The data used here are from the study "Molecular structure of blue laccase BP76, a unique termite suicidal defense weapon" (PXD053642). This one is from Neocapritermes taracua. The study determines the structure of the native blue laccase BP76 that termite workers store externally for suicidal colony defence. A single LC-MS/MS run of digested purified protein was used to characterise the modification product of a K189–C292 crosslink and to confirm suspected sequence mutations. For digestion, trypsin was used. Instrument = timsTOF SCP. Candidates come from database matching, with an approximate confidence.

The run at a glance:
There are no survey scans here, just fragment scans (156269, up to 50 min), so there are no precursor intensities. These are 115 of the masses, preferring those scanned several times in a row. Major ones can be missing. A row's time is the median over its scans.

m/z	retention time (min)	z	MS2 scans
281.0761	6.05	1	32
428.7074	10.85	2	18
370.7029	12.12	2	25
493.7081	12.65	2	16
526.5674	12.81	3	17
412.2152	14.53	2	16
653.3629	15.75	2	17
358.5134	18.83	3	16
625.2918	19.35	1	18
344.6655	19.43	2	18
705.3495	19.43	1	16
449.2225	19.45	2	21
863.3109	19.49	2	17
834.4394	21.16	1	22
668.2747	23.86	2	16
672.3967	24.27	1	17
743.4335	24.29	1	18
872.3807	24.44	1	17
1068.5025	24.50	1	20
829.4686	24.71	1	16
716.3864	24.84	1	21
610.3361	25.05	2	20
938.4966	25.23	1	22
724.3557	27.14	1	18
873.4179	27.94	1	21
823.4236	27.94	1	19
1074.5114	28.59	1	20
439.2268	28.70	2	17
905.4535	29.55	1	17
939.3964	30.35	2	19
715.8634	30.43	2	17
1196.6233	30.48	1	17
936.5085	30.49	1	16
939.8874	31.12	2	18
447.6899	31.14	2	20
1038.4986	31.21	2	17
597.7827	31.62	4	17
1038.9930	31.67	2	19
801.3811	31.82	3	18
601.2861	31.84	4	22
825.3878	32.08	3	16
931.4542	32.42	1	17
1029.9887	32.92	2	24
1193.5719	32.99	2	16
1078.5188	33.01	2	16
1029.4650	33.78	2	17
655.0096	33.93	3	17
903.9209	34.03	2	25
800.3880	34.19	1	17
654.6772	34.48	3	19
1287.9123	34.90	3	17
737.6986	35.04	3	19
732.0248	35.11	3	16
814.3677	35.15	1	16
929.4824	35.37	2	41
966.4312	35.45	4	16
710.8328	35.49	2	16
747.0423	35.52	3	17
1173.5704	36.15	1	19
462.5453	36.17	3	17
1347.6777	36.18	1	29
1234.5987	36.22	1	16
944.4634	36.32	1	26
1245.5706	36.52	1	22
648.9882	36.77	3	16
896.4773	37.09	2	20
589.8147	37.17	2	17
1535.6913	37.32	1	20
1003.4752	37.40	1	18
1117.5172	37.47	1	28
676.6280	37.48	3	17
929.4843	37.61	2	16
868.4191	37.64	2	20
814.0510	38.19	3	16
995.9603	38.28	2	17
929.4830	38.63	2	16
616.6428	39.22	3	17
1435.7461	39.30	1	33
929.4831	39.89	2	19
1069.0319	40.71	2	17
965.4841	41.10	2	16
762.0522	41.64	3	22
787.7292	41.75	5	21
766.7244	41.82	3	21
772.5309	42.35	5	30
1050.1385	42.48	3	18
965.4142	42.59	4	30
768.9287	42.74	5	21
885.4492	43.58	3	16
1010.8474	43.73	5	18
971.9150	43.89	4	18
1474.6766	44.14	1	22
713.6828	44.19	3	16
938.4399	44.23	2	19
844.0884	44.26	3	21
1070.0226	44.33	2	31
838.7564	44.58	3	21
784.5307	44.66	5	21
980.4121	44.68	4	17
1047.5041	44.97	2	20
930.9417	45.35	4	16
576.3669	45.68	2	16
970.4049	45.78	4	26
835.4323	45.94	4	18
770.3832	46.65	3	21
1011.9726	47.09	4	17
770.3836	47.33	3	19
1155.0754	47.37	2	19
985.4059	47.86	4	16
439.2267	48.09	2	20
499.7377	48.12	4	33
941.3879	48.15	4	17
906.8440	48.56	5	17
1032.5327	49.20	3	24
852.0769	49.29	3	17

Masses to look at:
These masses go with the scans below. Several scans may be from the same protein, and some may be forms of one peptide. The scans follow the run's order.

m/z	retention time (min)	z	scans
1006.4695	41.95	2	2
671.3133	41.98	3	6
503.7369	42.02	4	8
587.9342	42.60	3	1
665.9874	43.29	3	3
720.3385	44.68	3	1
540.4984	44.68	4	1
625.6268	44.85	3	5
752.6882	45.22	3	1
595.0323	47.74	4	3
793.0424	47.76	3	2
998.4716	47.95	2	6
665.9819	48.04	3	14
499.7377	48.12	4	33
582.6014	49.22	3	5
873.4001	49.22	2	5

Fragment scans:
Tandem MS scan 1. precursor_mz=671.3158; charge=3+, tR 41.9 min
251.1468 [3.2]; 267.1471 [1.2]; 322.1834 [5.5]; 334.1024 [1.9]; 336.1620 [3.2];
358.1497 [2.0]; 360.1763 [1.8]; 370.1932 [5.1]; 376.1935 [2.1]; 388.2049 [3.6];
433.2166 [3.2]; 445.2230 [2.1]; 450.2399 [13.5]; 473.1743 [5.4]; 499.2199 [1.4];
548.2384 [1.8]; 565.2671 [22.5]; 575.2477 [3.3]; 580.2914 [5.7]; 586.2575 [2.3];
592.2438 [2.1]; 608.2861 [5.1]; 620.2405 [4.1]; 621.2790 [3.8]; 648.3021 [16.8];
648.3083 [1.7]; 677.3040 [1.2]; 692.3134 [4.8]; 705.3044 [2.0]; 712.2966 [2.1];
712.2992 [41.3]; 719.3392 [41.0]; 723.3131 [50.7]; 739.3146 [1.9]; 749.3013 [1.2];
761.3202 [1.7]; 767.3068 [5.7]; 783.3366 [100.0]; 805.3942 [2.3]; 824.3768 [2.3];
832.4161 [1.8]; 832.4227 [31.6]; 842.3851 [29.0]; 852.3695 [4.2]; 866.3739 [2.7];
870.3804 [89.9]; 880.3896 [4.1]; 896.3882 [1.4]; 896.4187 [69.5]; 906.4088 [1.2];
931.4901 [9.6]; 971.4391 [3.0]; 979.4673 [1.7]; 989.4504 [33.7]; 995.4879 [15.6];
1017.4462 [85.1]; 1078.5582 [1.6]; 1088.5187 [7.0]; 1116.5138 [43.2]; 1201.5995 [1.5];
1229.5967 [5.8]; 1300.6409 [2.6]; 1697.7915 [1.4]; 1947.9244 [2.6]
Assigned peaks: y(2) = 322.1834, y(3) = 450.2399, y(4) = 565.2671, y(5) = 712.2992, y(6) = 783.3366, y(7) = 896.4187, y(8) = 995.4879, b(2) = 251.1468, b(3) = 388.2049, b(4) = 445.2230, b(5) = 608.2861, b(6) = 723.3131, b(7) = 870.3804, b(8) = 1017.4462, b(9) = 1116.5138, b(10) = 1229.5967, b(11) = 1300.6409, y(3)-NH3 = 433.2166, y(4)-NH3 = 548.2384, y(5)-CH4SO = 648.3021, y(6)-CH4SO = 719.3392, y(7)-CH4SO = 832.4227, y(8)-CH4SO = 931.4901, y(9)-CH4SO = 1078.5582, y(14)-CH4SO = 1697.7915, b(3)-H2O = 370.1932, b(6)-H2O = 705.3044, b(7)-H2O = 852.3695, a(5) = 580.2914, a(7) = 842.3851, a(8) = 989.4504, a(9) = 1088.5187, a(10) = 1201.5995, internal AM[Oxidation]D = 334.1024, internal HGY = 358.1497, internal HGYD = 473.1743
Interpretation: HLHGYDFFVIAM[Oxidation]DQFR, 99%

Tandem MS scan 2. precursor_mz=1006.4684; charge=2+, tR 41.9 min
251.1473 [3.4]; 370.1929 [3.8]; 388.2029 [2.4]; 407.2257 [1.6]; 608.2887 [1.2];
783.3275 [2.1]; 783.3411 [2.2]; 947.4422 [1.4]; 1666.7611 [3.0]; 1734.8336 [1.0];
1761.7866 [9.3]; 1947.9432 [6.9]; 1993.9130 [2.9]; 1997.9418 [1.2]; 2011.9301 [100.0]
Same neutral mass as scan 1, at another charge and at about the same time. The peaks in common include scan 1's b(2), b(3), b(5) and y(6).
Assigned peaks: y(6) = 783.3411, y(14) = 1761.7866, b(2) = 251.1473, b(3) = 388.2029, b(5) = 608.2887, b(3)-H2O = 370.1929, precursor = 2011.9301
Interpretation: HLHGYDFFVIAM[Oxidation]DQFR, 90%

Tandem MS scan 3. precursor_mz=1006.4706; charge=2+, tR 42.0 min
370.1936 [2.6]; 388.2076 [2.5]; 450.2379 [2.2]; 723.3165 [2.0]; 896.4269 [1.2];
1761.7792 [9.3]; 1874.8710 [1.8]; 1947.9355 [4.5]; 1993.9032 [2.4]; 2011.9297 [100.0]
Same neutral mass as scan 1, at another charge and at about the same time. The peaks in common include that scan's b(3), b(6), y(3) and y(7).
Assigned peaks: y(3) = 450.2379, y(7) = 896.4269, y(14) = 1761.7792, y(15) = 1874.8710, b(3) = 388.2076, b(6) = 723.3165, b(3)-H2O = 370.1936, precursor = 2011.9297
Interpretation: HLHGYDFFVIAM[Oxidation]DQFR, 90%

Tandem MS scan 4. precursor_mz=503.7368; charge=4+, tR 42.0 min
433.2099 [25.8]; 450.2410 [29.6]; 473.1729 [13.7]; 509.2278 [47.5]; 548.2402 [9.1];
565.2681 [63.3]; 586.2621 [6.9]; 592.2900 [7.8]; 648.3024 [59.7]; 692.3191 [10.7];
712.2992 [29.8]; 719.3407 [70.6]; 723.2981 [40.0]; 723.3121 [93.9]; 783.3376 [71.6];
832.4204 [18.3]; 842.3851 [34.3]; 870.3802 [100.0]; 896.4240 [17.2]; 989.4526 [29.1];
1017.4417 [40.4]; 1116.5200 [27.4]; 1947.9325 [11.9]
Same neutral mass as scan 1, at another charge and at about the same time. The peaks in common include scan 1's b(7), b(8), b(9), y(3), y(4), y(5), y(6) and y(7).
Assigned peaks: y(3) = 450.2410, y(4) = 565.2681, y(5) = 712.2992, y(6) = 783.3376, y(7) = 896.4240, b(6) = 723.3121, b(7) = 870.3802, b(8) = 1017.4417, b(8) 2+ = 509.2278, b(9) = 1116.5200, y(3)-NH3 = 433.2099, y(4)-NH3 = 548.2402, y(5)-CH4SO = 648.3024, y(6)-CH4SO = 719.3407, y(7)-CH4SO = 832.4204, a(7) = 842.3851, a(8) = 989.4526, internal HGYD = 473.1729
Interpretation: HLHGYDFFVIAM[Oxidation]DQFR, 99%

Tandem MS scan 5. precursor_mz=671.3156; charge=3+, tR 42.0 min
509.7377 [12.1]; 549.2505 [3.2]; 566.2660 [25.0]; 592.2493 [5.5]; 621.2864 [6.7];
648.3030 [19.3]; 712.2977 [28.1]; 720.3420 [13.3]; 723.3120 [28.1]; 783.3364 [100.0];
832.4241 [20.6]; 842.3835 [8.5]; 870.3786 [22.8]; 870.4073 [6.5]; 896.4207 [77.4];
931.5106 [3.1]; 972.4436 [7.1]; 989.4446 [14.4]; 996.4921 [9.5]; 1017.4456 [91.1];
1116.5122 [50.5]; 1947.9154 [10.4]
The same precursor as scan 1 and at about the same time. The peaks in common include that scan's b(6), b(7), b(8), b(9), y(5), y(6) and y(7).
Assigned peaks: y(5) = 712.2977, y(6) = 783.3364, y(7) = 896.4207, b(6) = 723.3120, b(7) = 870.3786, b(8) = 1017.4456, b(9) = 1116.5122, y(5)-CH4SO = 648.3030, y(7)-CH4SO = 832.4241, a(7) = 842.3835, a(8) = 989.4446
Interpretation: HLHGYDFFVIAM[Oxidation]DQFR, 90%

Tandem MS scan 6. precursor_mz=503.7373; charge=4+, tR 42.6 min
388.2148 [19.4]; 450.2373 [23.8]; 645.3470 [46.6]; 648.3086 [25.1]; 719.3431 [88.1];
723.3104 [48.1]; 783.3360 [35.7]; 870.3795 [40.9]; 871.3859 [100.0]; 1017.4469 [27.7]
The same precursor as scan 4. Recurring here: that scan's b(6), b(7), b(8), y(3) and y(6).
Assigned peaks: y(3) = 450.2373, y(6) = 783.3360, b(6) = 723.3104, b(7) = 870.3795, b(8) = 1017.4469, y(6)-CH4SO = 719.3431
Interpretation: HLHGYDFFVIAM[Oxidation]DQFR, 90%

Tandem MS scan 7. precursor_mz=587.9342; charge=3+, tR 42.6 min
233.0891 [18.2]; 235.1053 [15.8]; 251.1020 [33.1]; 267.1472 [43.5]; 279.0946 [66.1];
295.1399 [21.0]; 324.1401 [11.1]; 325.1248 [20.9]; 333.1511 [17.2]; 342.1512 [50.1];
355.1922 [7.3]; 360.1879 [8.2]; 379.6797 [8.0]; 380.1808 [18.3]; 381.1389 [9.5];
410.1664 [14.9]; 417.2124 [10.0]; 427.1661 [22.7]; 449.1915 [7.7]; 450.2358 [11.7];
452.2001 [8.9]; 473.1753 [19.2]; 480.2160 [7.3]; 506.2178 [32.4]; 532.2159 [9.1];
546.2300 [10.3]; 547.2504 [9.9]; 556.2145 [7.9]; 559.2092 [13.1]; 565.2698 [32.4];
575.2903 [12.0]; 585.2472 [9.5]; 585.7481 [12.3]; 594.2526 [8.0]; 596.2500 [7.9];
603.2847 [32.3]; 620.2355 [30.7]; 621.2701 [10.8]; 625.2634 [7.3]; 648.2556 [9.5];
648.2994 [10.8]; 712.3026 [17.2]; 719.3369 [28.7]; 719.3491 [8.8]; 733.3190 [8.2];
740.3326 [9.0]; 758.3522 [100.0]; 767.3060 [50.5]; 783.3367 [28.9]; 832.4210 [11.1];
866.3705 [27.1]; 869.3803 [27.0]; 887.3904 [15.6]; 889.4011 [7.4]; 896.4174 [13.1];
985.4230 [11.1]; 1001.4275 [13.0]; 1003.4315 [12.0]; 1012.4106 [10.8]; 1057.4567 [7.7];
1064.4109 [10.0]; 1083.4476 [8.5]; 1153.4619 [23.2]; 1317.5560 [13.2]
Compared with scan 4, the neutral mass is about 250.14 Da lighter. The peaks in common include scan 4's y(3), y(4), y(5), y(6) and y(7). Shifted by that mass: scan 4's b(6) to 473.1753 (b(4) here), b(7) to 620.2355 (b(5) here), b(8) to 767.3060 (b(6) here), b(9) to 866.3705 (b(7) here).
Assigned peaks: y(3) = 450.2358, y(4) = 565.2698, y(5) = 712.3026, y(6) = 783.3367, y(7) = 896.4174, b(4) = 473.1753, b(5) = 620.2355, b(6) = 767.3060, b(7) = 866.3705, y(4)-H2O = 547.2504, y(5)-CH4SO = 648.2994, y(6)-CH4SO = 719.3369, y(7)-CH4SO = 832.4210
Interpretation: HGYDFFVIAM[Oxidation]DQFR, 99%

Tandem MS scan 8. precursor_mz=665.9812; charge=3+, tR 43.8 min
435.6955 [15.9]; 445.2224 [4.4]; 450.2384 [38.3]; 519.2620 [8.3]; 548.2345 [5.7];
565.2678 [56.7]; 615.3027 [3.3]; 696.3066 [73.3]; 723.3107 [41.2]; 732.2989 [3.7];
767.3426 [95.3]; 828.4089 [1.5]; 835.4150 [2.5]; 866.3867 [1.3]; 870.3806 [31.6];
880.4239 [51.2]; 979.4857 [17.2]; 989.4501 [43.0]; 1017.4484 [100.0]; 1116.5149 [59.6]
Relative to scan 4, the neutral mass is about 16.00 Da lighter. Recurring here: scan 4's b(6), b(7), b(8), b(9), y(3) and y(4). Shifted by that mass: scan 4's y(5) to 696.3066, y(6) to 767.3426, y(7) to 880.4239.
Assigned peaks: y(3) = 450.2384, y(4) = 565.2678, y(5) = 696.3066, y(6) = 767.3426, y(7) = 880.4239, y(8) = 979.4857, b(4) = 445.2224, b(6) = 723.3107, b(7) = 870.3806, b(7) 2+ = 435.6955, b(8) = 1017.4484, b(9) = 1116.5149, b(10) 2+ = 615.3027, a(8) = 989.4501
Interpretation: HLHGYDFFVIAMDQFR, 99%

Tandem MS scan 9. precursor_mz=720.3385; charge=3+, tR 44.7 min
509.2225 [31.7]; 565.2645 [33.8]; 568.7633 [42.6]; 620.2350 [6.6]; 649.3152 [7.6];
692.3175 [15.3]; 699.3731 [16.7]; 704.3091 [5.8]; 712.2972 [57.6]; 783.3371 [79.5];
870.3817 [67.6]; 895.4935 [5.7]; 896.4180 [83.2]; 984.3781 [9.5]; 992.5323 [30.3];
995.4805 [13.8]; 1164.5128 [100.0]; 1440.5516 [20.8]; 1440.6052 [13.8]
Against scan 1, the neutral mass is about 147.07 Da heavier. The peaks in common include that scan's y(4), y(5), y(6), y(7) and y(8). Moved by the same mass: that scan's b(6) to 870.3817 (b(7) here), b(8) to 1164.5128 (b(9) here).
Assigned peaks: y(4) = 565.2645, y(5) = 712.2972, y(6) = 783.3371, y(7) = 896.4180, y(8) = 995.4805, b(7) = 870.3817, b(8) 2+ = 509.2225, b(9) = 1164.5128
Interpretation: FHLHGYDFFVIAM[Oxidation]DQFR, 90%

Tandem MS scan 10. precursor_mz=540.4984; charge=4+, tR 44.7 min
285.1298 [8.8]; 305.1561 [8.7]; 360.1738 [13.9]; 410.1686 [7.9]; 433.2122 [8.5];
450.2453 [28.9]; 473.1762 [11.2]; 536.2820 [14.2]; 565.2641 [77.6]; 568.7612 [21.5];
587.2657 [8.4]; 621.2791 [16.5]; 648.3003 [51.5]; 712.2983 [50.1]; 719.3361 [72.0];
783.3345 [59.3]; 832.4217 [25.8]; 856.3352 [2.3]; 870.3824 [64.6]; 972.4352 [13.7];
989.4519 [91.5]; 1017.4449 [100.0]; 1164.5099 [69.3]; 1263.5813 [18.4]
Same neutral mass as scan 9, in a different charge state and at about the same time. Recurring here: that scan's b(7), b(9), y(4), y(5) and y(6).
Assigned peaks: y(3) = 450.2453, y(4) = 565.2641, y(5) = 712.2983, y(6) = 783.3345, b(2) = 285.1298, b(7) = 870.3824, b(8) = 1017.4449, b(9) = 1164.5099, b(10) = 1263.5813, y(2)-NH3 = 305.1561, y(3)-NH3 = 433.2122, y(5)-CH4SO = 648.3003, y(6)-CH4SO = 719.3361, y(7)-CH4SO = 832.4217, a(8) = 989.4519, internal DFF = 410.1686
Interpretation: FHLHGYDFFVIAM[Oxidation]DQFR, 90%

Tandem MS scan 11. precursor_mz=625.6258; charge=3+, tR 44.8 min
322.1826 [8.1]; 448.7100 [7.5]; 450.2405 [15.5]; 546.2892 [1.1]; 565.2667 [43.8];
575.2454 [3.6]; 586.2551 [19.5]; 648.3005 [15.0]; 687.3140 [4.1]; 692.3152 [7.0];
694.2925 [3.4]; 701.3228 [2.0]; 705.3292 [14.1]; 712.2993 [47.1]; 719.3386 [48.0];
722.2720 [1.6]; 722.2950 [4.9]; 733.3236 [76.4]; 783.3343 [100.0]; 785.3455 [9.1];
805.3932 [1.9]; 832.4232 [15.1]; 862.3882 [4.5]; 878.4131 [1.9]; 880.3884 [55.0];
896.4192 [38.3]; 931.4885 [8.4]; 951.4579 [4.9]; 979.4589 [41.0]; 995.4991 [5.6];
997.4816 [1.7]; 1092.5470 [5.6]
Compared with scan 7, this peptide measures about 113.07 Da heavier. Shared peaks include that scan's y(3), y(4), y(5), y(6) and y(7). Moved by the same mass: scan 7's b(4) to 586.2551 (b(5) here), b(5) to 733.3236 (b(6) here), b(6) to 880.3884 (b(7) here), b(7) to 979.4589 (b(8) here).
Assigned peaks: y(2) = 322.1826, y(3) = 450.2405, y(4) = 565.2667, y(5) = 712.2993, y(6) = 783.3343, y(7) = 896.4192, y(7) 2+ = 448.7100, y(8) = 995.4991, b(5) = 586.2551, b(6) = 733.3236, b(7) = 880.3884, b(8) = 979.4589, b(9) = 1092.5470, y(5)-CH4SO = 648.3005, y(5)-H2O = 694.2925, y(6)-CH4SO = 719.3386, y(7)-CH4SO = 832.4232, y(7)-H2O = 878.4131, y(8)-CH4SO = 931.4885, b(7)-H2O = 862.3882, a(6) = 705.3292, a(8) = 951.4579
Interpretation: LHGYDFFVIAM[Oxidation]DQFR, 99%

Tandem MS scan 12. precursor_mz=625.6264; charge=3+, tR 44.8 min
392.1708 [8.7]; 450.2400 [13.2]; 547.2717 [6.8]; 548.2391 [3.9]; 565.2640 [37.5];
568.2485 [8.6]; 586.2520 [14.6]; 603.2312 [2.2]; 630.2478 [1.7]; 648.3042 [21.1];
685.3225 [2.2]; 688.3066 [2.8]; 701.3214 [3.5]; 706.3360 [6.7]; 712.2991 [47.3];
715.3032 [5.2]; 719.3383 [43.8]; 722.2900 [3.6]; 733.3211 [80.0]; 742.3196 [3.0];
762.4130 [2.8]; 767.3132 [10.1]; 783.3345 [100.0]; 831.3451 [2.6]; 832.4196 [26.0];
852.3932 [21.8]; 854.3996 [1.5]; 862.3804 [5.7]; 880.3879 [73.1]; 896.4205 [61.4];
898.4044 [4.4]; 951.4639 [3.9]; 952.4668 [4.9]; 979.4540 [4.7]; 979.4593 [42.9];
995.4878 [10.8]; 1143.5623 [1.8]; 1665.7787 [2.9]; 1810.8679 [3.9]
Same precursor as scan 11 and at about the same time. Shared peaks include that scan's b(7), b(8), y(3), y(4), y(5), y(6), y(7) and y(8).
Assigned peaks: y(3) = 450.2400, y(4) = 565.2640, y(5) = 712.2991, y(6) = 783.3345, y(6) 2+ = 392.1708, y(7) = 896.4205, y(8) = 995.4878, b(5) = 586.2520, b(6) = 733.3211, b(7) = 880.3879, b(8) = 979.4593, y(4)-NH3 = 548.2391, y(5)-CH4SO = 648.3042, y(6)-CH4SO = 719.3383, y(7)-CH4SO = 832.4196, b(5)-H2O = 568.2485, b(7)-H2O = 862.3804, a(7) = 852.3932, a(8) = 951.4639
Interpretation: LHGYDFFVIAM[Oxidation]DQFR, 99%

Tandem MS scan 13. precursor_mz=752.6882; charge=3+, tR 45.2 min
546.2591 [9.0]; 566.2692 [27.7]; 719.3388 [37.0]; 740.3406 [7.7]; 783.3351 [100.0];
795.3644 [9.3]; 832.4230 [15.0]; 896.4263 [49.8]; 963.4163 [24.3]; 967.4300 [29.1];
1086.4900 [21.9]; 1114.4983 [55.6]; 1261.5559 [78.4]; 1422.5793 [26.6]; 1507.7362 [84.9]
Compared with scan 9, the neutral mass is about 97.05 Da heavier. Recurring here: that scan's y(6) and y(7). Shifted by that mass: scan 9's b(7) to 967.4300 (b(8) here), b(9) to 1261.5559 (b(10) here).
Assigned peaks: y(6) = 783.3351, y(7) = 896.4263, b(8) = 967.4300, b(9) = 1114.4983, b(10) = 1261.5559, y(6)-CH4SO = 719.3388, y(7)-CH4SO = 832.4230
Interpretation: PFHLHGYDFFVIAM[Oxidation]DQFR, 90%

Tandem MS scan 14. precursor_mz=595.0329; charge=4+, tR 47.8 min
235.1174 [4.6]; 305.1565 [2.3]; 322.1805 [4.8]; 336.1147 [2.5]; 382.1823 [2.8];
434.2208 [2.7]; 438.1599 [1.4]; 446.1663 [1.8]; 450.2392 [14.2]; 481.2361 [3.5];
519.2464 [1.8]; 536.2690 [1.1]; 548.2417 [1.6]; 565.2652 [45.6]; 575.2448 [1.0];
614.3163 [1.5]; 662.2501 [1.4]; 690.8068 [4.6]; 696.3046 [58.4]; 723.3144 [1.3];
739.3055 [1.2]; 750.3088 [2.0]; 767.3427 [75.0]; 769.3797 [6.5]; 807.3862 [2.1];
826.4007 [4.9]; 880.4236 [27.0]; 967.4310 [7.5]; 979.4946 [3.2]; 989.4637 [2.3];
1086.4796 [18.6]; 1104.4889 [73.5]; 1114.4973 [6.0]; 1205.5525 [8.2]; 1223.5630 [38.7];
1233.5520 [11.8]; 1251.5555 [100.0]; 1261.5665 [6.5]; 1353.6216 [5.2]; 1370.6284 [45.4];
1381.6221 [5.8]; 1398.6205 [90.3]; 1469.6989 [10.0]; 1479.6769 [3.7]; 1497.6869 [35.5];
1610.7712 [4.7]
Relative to scan 8, this peptide measures about 381.18 Da heavier. The peaks in common include that scan's y(3), y(4), y(5), y(6), y(7) and y(8). Shifted by that mass: that scan's b(4) to 826.4007 (b(7) here), b(6) to 1104.4889 (b(9) here), b(7) to 1251.5555 (b(10) here), b(8) to 1398.6205 (b(11) here), b(9) to 1497.6869 (b(12) here).
Assigned peaks: y(2) = 322.1805, y(3) = 450.2392, y(4) = 565.2652, y(5) = 696.3046, y(6) = 767.3427, y(7) = 880.4236, y(8) = 979.4946, b(2) = 235.1174, b(3) = 382.1823, b(6) = 769.3797, b(7) = 826.4007, b(8) = 989.4637, b(9) = 1104.4889, b(10) = 1251.5555, b(11) = 1398.6205, b(12) = 1497.6869, b(13) = 1610.7712, y(2)-NH3 = 305.1565, y(4)-NH3 = 548.2417, y(6)-NH3 = 750.3088, y(11)-H2O = 1370.6284, b(5)-H2O = 614.3163, b(9)-H2O = 1086.4796, b(10)-H2O = 1233.5520, b(11)-H2O 2+ = 690.8068, b(12)-H2O = 1479.6769, a(10) = 1223.5630, a(12) = 1469.6989, internal GYD = 336.1147, internal AMDQ = 446.1663
Interpretation: HPFHLHGYDFFVIAMDQFR, 99%

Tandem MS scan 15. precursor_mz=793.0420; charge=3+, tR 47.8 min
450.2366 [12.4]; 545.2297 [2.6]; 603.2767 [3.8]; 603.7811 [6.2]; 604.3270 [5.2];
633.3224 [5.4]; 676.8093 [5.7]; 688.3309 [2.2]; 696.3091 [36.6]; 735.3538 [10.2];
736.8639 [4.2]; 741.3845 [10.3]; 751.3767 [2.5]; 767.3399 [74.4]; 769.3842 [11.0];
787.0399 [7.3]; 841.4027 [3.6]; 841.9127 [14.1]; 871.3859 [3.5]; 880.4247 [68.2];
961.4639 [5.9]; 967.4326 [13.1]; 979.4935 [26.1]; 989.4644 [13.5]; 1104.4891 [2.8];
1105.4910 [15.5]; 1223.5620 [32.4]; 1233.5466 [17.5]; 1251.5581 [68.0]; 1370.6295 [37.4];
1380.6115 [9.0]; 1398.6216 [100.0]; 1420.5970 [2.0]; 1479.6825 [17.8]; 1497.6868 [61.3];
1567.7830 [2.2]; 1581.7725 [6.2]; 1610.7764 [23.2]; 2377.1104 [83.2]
The same neutral mass as scan 14, in a different charge state and at about the same time. The peaks in common include scan 14's b(11), b(12), b(13), y(3), y(5), y(6), y(7) and y(8).
Assigned peaks: y(3) = 450.2366, y(5) = 696.3091, y(6) = 767.3399, y(7) = 880.4247, y(8) = 979.4935, b(6) = 769.3842, b(8) = 989.4644, b(9) = 1104.4891, b(10) = 1251.5581, b(11) = 1398.6216, b(12) = 1497.6868, b(13) = 1610.7764, b(14) 2+ = 841.4027, y(11)-H2O = 1370.6295, b(6)-H2O = 751.3767, b(10)-H2O = 1233.5466, b(11)-H2O = 1380.6115, b(12)-H2O = 1479.6825, a(6) = 741.3845, a(8) = 961.4639, a(10) = 1223.5620, precursor-H2O 3+ = 787.0399, precursor = 2377.1104
Interpretation: HPFHLHGYDFFVIAMDQFR, 90%

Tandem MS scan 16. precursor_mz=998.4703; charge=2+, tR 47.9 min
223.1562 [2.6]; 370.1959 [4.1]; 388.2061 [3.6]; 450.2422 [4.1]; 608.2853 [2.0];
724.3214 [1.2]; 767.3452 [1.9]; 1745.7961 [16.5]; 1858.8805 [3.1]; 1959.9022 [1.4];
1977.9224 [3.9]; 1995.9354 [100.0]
Against scan 2, this peptide measures about 16.00 Da lighter. The peaks in common include scan 2's b(3) and b(5). Shifted by that mass: that scan's y(6) to 767.3452, y(14) to 1745.7961.
Assigned peaks: y(3) = 450.2422, y(6) = 767.3452, y(14) = 1745.7961, y(15) = 1858.8805, b(3) = 388.2061, b(5) = 608.2853, b(3)-H2O = 370.1959, a(2) = 223.1562, precursor = 1995.9354
Interpretation: HLHGYDFFVIAMDQFR, 90%

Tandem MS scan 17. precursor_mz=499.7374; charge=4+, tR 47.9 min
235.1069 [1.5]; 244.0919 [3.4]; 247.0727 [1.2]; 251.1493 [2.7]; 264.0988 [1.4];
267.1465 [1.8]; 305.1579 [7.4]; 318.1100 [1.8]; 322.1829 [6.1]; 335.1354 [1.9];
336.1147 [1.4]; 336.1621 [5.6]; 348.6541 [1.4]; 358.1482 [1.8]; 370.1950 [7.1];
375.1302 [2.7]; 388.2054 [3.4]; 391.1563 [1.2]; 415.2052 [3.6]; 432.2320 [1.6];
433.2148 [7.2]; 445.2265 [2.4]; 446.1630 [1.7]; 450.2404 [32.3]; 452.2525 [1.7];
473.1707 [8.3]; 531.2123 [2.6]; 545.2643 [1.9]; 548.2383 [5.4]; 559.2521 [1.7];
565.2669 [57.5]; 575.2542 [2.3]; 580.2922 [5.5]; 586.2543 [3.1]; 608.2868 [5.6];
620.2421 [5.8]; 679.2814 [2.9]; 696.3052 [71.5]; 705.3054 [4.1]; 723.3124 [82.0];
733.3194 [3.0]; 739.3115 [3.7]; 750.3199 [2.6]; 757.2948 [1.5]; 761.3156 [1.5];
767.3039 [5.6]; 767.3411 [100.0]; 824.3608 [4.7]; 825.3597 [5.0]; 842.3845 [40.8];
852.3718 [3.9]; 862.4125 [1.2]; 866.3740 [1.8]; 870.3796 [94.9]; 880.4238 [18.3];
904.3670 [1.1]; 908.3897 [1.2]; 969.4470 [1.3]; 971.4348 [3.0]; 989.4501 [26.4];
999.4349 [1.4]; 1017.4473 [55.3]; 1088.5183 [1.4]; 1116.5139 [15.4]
Same neutral mass as scan 8, at another charge, but 4 min later. Recurring here: that scan's b(7), b(8), b(9), y(3), y(4), y(5), y(6) and y(7).
Assigned peaks: y(2) = 322.1829, y(3) = 450.2404, y(4) = 565.2669, y(5) = 696.3052, y(5) 2+ = 348.6541, y(6) = 767.3411, y(7) = 880.4238, b(2) = 251.1493, b(3) = 388.2054, b(4) = 445.2265, b(5) = 608.2868, b(6) = 723.3124, b(7) = 870.3796, b(8) = 1017.4473, b(9) = 1116.5139, y(2)-NH3 = 305.1579, y(3)-H2O = 432.2320, y(3)-NH3 = 433.2148, y(4)-NH3 = 548.2383, y(5)-NH3 = 679.2814, y(6)-NH3 = 750.3199, y(7)-H2O = 862.4125, b(3)-H2O = 370.1950, b(6)-H2O = 705.3054, b(7)-H2O = 852.3718, b(8)-H2O = 999.4349, a(5) = 580.2922, a(7) = 842.3845, a(8) = 989.4501, a(9) = 1088.5183, internal DQ = 244.0919, internal MD = 247.0727, internal AMD = 318.1100, internal GYD = 336.1147, internal HGY = 358.1482, internal MDQ = 375.1302, internal DQF = 391.1563, internal AMDQ = 446.1630, internal HGYD = 473.1707
Interpretation: HLHGYDFFVIAMDQFR, 99%

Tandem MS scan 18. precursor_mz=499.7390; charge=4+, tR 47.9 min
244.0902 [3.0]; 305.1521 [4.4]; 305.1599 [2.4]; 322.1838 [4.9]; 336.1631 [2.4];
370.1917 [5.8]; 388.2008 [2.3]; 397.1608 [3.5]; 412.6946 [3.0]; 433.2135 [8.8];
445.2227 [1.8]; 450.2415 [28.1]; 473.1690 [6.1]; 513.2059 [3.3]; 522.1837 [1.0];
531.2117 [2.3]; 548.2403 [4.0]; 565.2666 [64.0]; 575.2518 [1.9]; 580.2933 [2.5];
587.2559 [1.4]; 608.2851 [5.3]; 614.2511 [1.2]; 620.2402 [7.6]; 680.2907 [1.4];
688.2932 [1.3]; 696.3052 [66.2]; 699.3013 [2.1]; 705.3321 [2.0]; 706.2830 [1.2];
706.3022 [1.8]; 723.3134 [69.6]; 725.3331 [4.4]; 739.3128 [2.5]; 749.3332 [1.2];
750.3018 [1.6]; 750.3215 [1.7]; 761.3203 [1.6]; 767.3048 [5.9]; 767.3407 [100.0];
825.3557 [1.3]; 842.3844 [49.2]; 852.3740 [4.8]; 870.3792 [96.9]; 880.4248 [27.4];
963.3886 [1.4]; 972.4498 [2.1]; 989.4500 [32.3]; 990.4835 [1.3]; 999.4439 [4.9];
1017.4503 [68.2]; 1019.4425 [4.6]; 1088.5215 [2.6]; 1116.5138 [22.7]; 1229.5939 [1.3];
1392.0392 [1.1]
Same neutral mass as scan 16, in a different charge state and at about the same time. Recurring here: scan 16's b(3), b(5), y(3) and y(6).
Assigned peaks: y(2) = 322.1838, y(3) = 450.2415, y(4) = 565.2666, y(5) = 696.3052, y(6) = 767.3407, y(7) = 880.4248, b(3) = 388.2008, b(4) = 445.2227, b(5) = 608.2851, b(6) = 723.3134, b(7) = 870.3792, b(8) = 1017.4503, b(9) = 1116.5138, b(10) = 1229.5939, y(2)-NH3 = 305.1599, y(3)-NH3 = 433.2135, y(4)-NH3 = 548.2403, y(6)-H2O = 749.3332, y(6)-NH3 = 750.3215, b(3)-H2O = 370.1917, b(7)-H2O = 852.3740, b(8)-H2O = 999.4439, a(5) = 580.2933, a(7) = 842.3844, a(8) = 989.4500, a(9) = 1088.5215, internal DQ = 244.0902, internal HGYD = 473.1690
Interpretation: HLHGYDFFVIAMDQFR, 99%

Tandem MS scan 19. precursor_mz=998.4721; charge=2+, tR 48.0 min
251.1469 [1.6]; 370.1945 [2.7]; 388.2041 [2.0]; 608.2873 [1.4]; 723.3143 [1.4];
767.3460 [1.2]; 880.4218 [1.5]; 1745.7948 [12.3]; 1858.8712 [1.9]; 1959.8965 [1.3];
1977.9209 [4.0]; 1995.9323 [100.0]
The same neutral mass as scan 18, at another charge and at about the same time. The peaks in common include scan 18's b(3), b(5), b(6), y(6) and y(7).
Assigned peaks: y(6) = 767.3460, y(7) = 880.4218, y(14) = 1745.7948, y(15) = 1858.8712, b(2) = 251.1469, b(3) = 388.2041, b(5) = 608.2873, b(6) = 723.3143, b(3)-H2O = 370.1945, precursor = 1995.9323
Interpretation: HLHGYDFFVIAMDQFR, 90%

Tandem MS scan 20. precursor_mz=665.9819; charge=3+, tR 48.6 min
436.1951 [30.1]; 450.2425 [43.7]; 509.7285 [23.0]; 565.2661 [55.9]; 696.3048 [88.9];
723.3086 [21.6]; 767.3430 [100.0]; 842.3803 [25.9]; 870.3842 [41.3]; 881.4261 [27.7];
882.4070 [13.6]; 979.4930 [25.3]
The same precursor as scan 8, but 5 min later. Recurring here: scan 8's b(6), b(7), y(3), y(4), y(5), y(6) and y(8).
Assigned peaks: y(3) = 450.2425, y(4) = 565.2661, y(5) = 696.3048, y(6) = 767.3430, y(8) = 979.4930, b(6) = 723.3086, b(7) = 870.3842, a(7) = 842.3803
Interpretation: HLHGYDFFVIAMDQFR, 90%

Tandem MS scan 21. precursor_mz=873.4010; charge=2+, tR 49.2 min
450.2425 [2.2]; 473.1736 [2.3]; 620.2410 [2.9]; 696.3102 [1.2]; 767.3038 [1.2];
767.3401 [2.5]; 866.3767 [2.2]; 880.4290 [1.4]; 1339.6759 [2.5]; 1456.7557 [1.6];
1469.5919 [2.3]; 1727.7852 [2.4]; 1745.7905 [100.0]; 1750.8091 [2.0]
Compared with scan 7, the neutral mass is about 15.99 Da lighter. The peaks in common include that scan's b(4), b(5), b(6), b(7) and y(3). Shifted by that mass: scan 7's y(5) to 696.3102, y(6) to 767.3401, y(7) to 880.4290.
Assigned peaks: y(3) = 450.2425, y(5) = 696.3102, y(6) = 767.3401, y(7) = 880.4290, b(4) = 473.1736, b(5) = 620.2410, b(6) = 767.3038, b(7) = 866.3767, precursor = 1745.7905
Interpretation: HGYDFFVIAMDQFR, 90%

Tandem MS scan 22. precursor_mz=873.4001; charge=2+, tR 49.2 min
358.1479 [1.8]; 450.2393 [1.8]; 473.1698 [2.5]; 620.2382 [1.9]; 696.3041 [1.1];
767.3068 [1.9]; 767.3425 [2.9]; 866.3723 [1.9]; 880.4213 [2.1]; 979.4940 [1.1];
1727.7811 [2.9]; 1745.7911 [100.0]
The same precursor as scan 21 and at about the same time. Recurring here: that scan's b(4), b(5), b(6), b(7), y(3), y(5), y(6) and y(7).
Assigned peaks: y(3) = 450.2393, y(5) = 696.3041, y(6) = 767.3425, y(7) = 880.4213, y(8) = 979.4940, b(3) = 358.1479, b(4) = 473.1698, b(5) = 620.2382, b(6) = 767.3068, b(7) = 866.3723, precursor = 1745.7911
Interpretation: HGYDFFVIAMDQFR, 99%

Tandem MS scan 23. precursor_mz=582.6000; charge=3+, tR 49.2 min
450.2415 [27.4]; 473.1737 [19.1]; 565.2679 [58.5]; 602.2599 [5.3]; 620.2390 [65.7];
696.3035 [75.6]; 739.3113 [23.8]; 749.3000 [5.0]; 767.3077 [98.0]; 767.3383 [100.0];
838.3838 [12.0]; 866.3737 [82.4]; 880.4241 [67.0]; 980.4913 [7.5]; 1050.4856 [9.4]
Same neutral mass as scan 22, at another charge and at about the same time. Shared peaks include that scan's b(4), b(5), b(6), b(7), y(3), y(5), y(6) and y(7).
Assigned peaks: y(3) = 450.2415, y(4) = 565.2679, y(5) = 696.3035, y(6) = 767.3383, y(7) = 880.4241, b(4) = 473.1737, b(5) = 620.2390, b(6) = 767.3077, b(7) = 866.3737, b(9) = 1050.4856, b(6)-H2O = 749.3000, a(6) = 739.3113, a(7) = 838.3838
Interpretation: HGYDFFVIAMDQFR, 99%

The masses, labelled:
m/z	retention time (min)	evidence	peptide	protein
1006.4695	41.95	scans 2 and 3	HLHGYDFFVIAM[Oxidation]DQFR	Laccase BP76 (A0A0S3AND7)
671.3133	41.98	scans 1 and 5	HLHGYDFFVIAM[Oxidation]DQFR	Laccase BP76 (A0A0S3AND7)
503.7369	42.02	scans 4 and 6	HLHGYDFFVIAM[Oxidation]DQFR	Laccase BP76 (A0A0S3AND7)
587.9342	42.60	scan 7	HGYDFFVIAM[Oxidation]DQFR	Laccase BP76 (A0A0S3AND7)
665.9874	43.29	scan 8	HLHGYDFFVIAMDQFR	Laccase BP76 (A0A0S3AND7)
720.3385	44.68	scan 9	FHLHGYDFFVIAM[Oxidation]DQFR	Laccase BP76 (A0A0S3AND7)
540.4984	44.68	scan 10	FHLHGYDFFVIAM[Oxidation]DQFR	Laccase BP76 (A0A0S3AND7)
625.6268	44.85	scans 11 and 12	LHGYDFFVIAM[Oxidation]DQFR	Laccase BP76 (A0A0S3AND7)
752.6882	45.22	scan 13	PFHLHGYDFFVIAM[Oxidation]DQFR	Laccase BP76 (A0A0S3AND7)
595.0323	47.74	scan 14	HPFHLHGYDFFVIAMDQFR	Laccase BP76 (A0A0S3AND7)
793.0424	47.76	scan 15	HPFHLHGYDFFVIAMDQFR	Laccase BP76 (A0A0S3AND7)
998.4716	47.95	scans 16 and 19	HLHGYDFFVIAMDQFR	Laccase BP76 (A0A0S3AND7)
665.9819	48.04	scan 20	HLHGYDFFVIAMDQFR	Laccase BP76 (A0A0S3AND7)
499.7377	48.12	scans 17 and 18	HLHGYDFFVIAMDQFR	Laccase BP76 (A0A0S3AND7)
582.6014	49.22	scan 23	HGYDFFVIAMDQFR	Laccase BP76 (A0A0S3AND7)
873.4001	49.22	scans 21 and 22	HGYDFFVIAMDQFR	Laccase BP76 (A0A0S3AND7)

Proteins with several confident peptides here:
- Scans 1, 2, 3, 4, 5, 6, 7, 8, 9, 10, 11, 12, 13, 14, 15, 16, 17, 18, 19, 20, 21, 22 and 23: 6 peptides of Laccase BP76 (A0A0S3AND7, Neocapritermes taracua). These scans cover residues 543-561 of its 657 residues.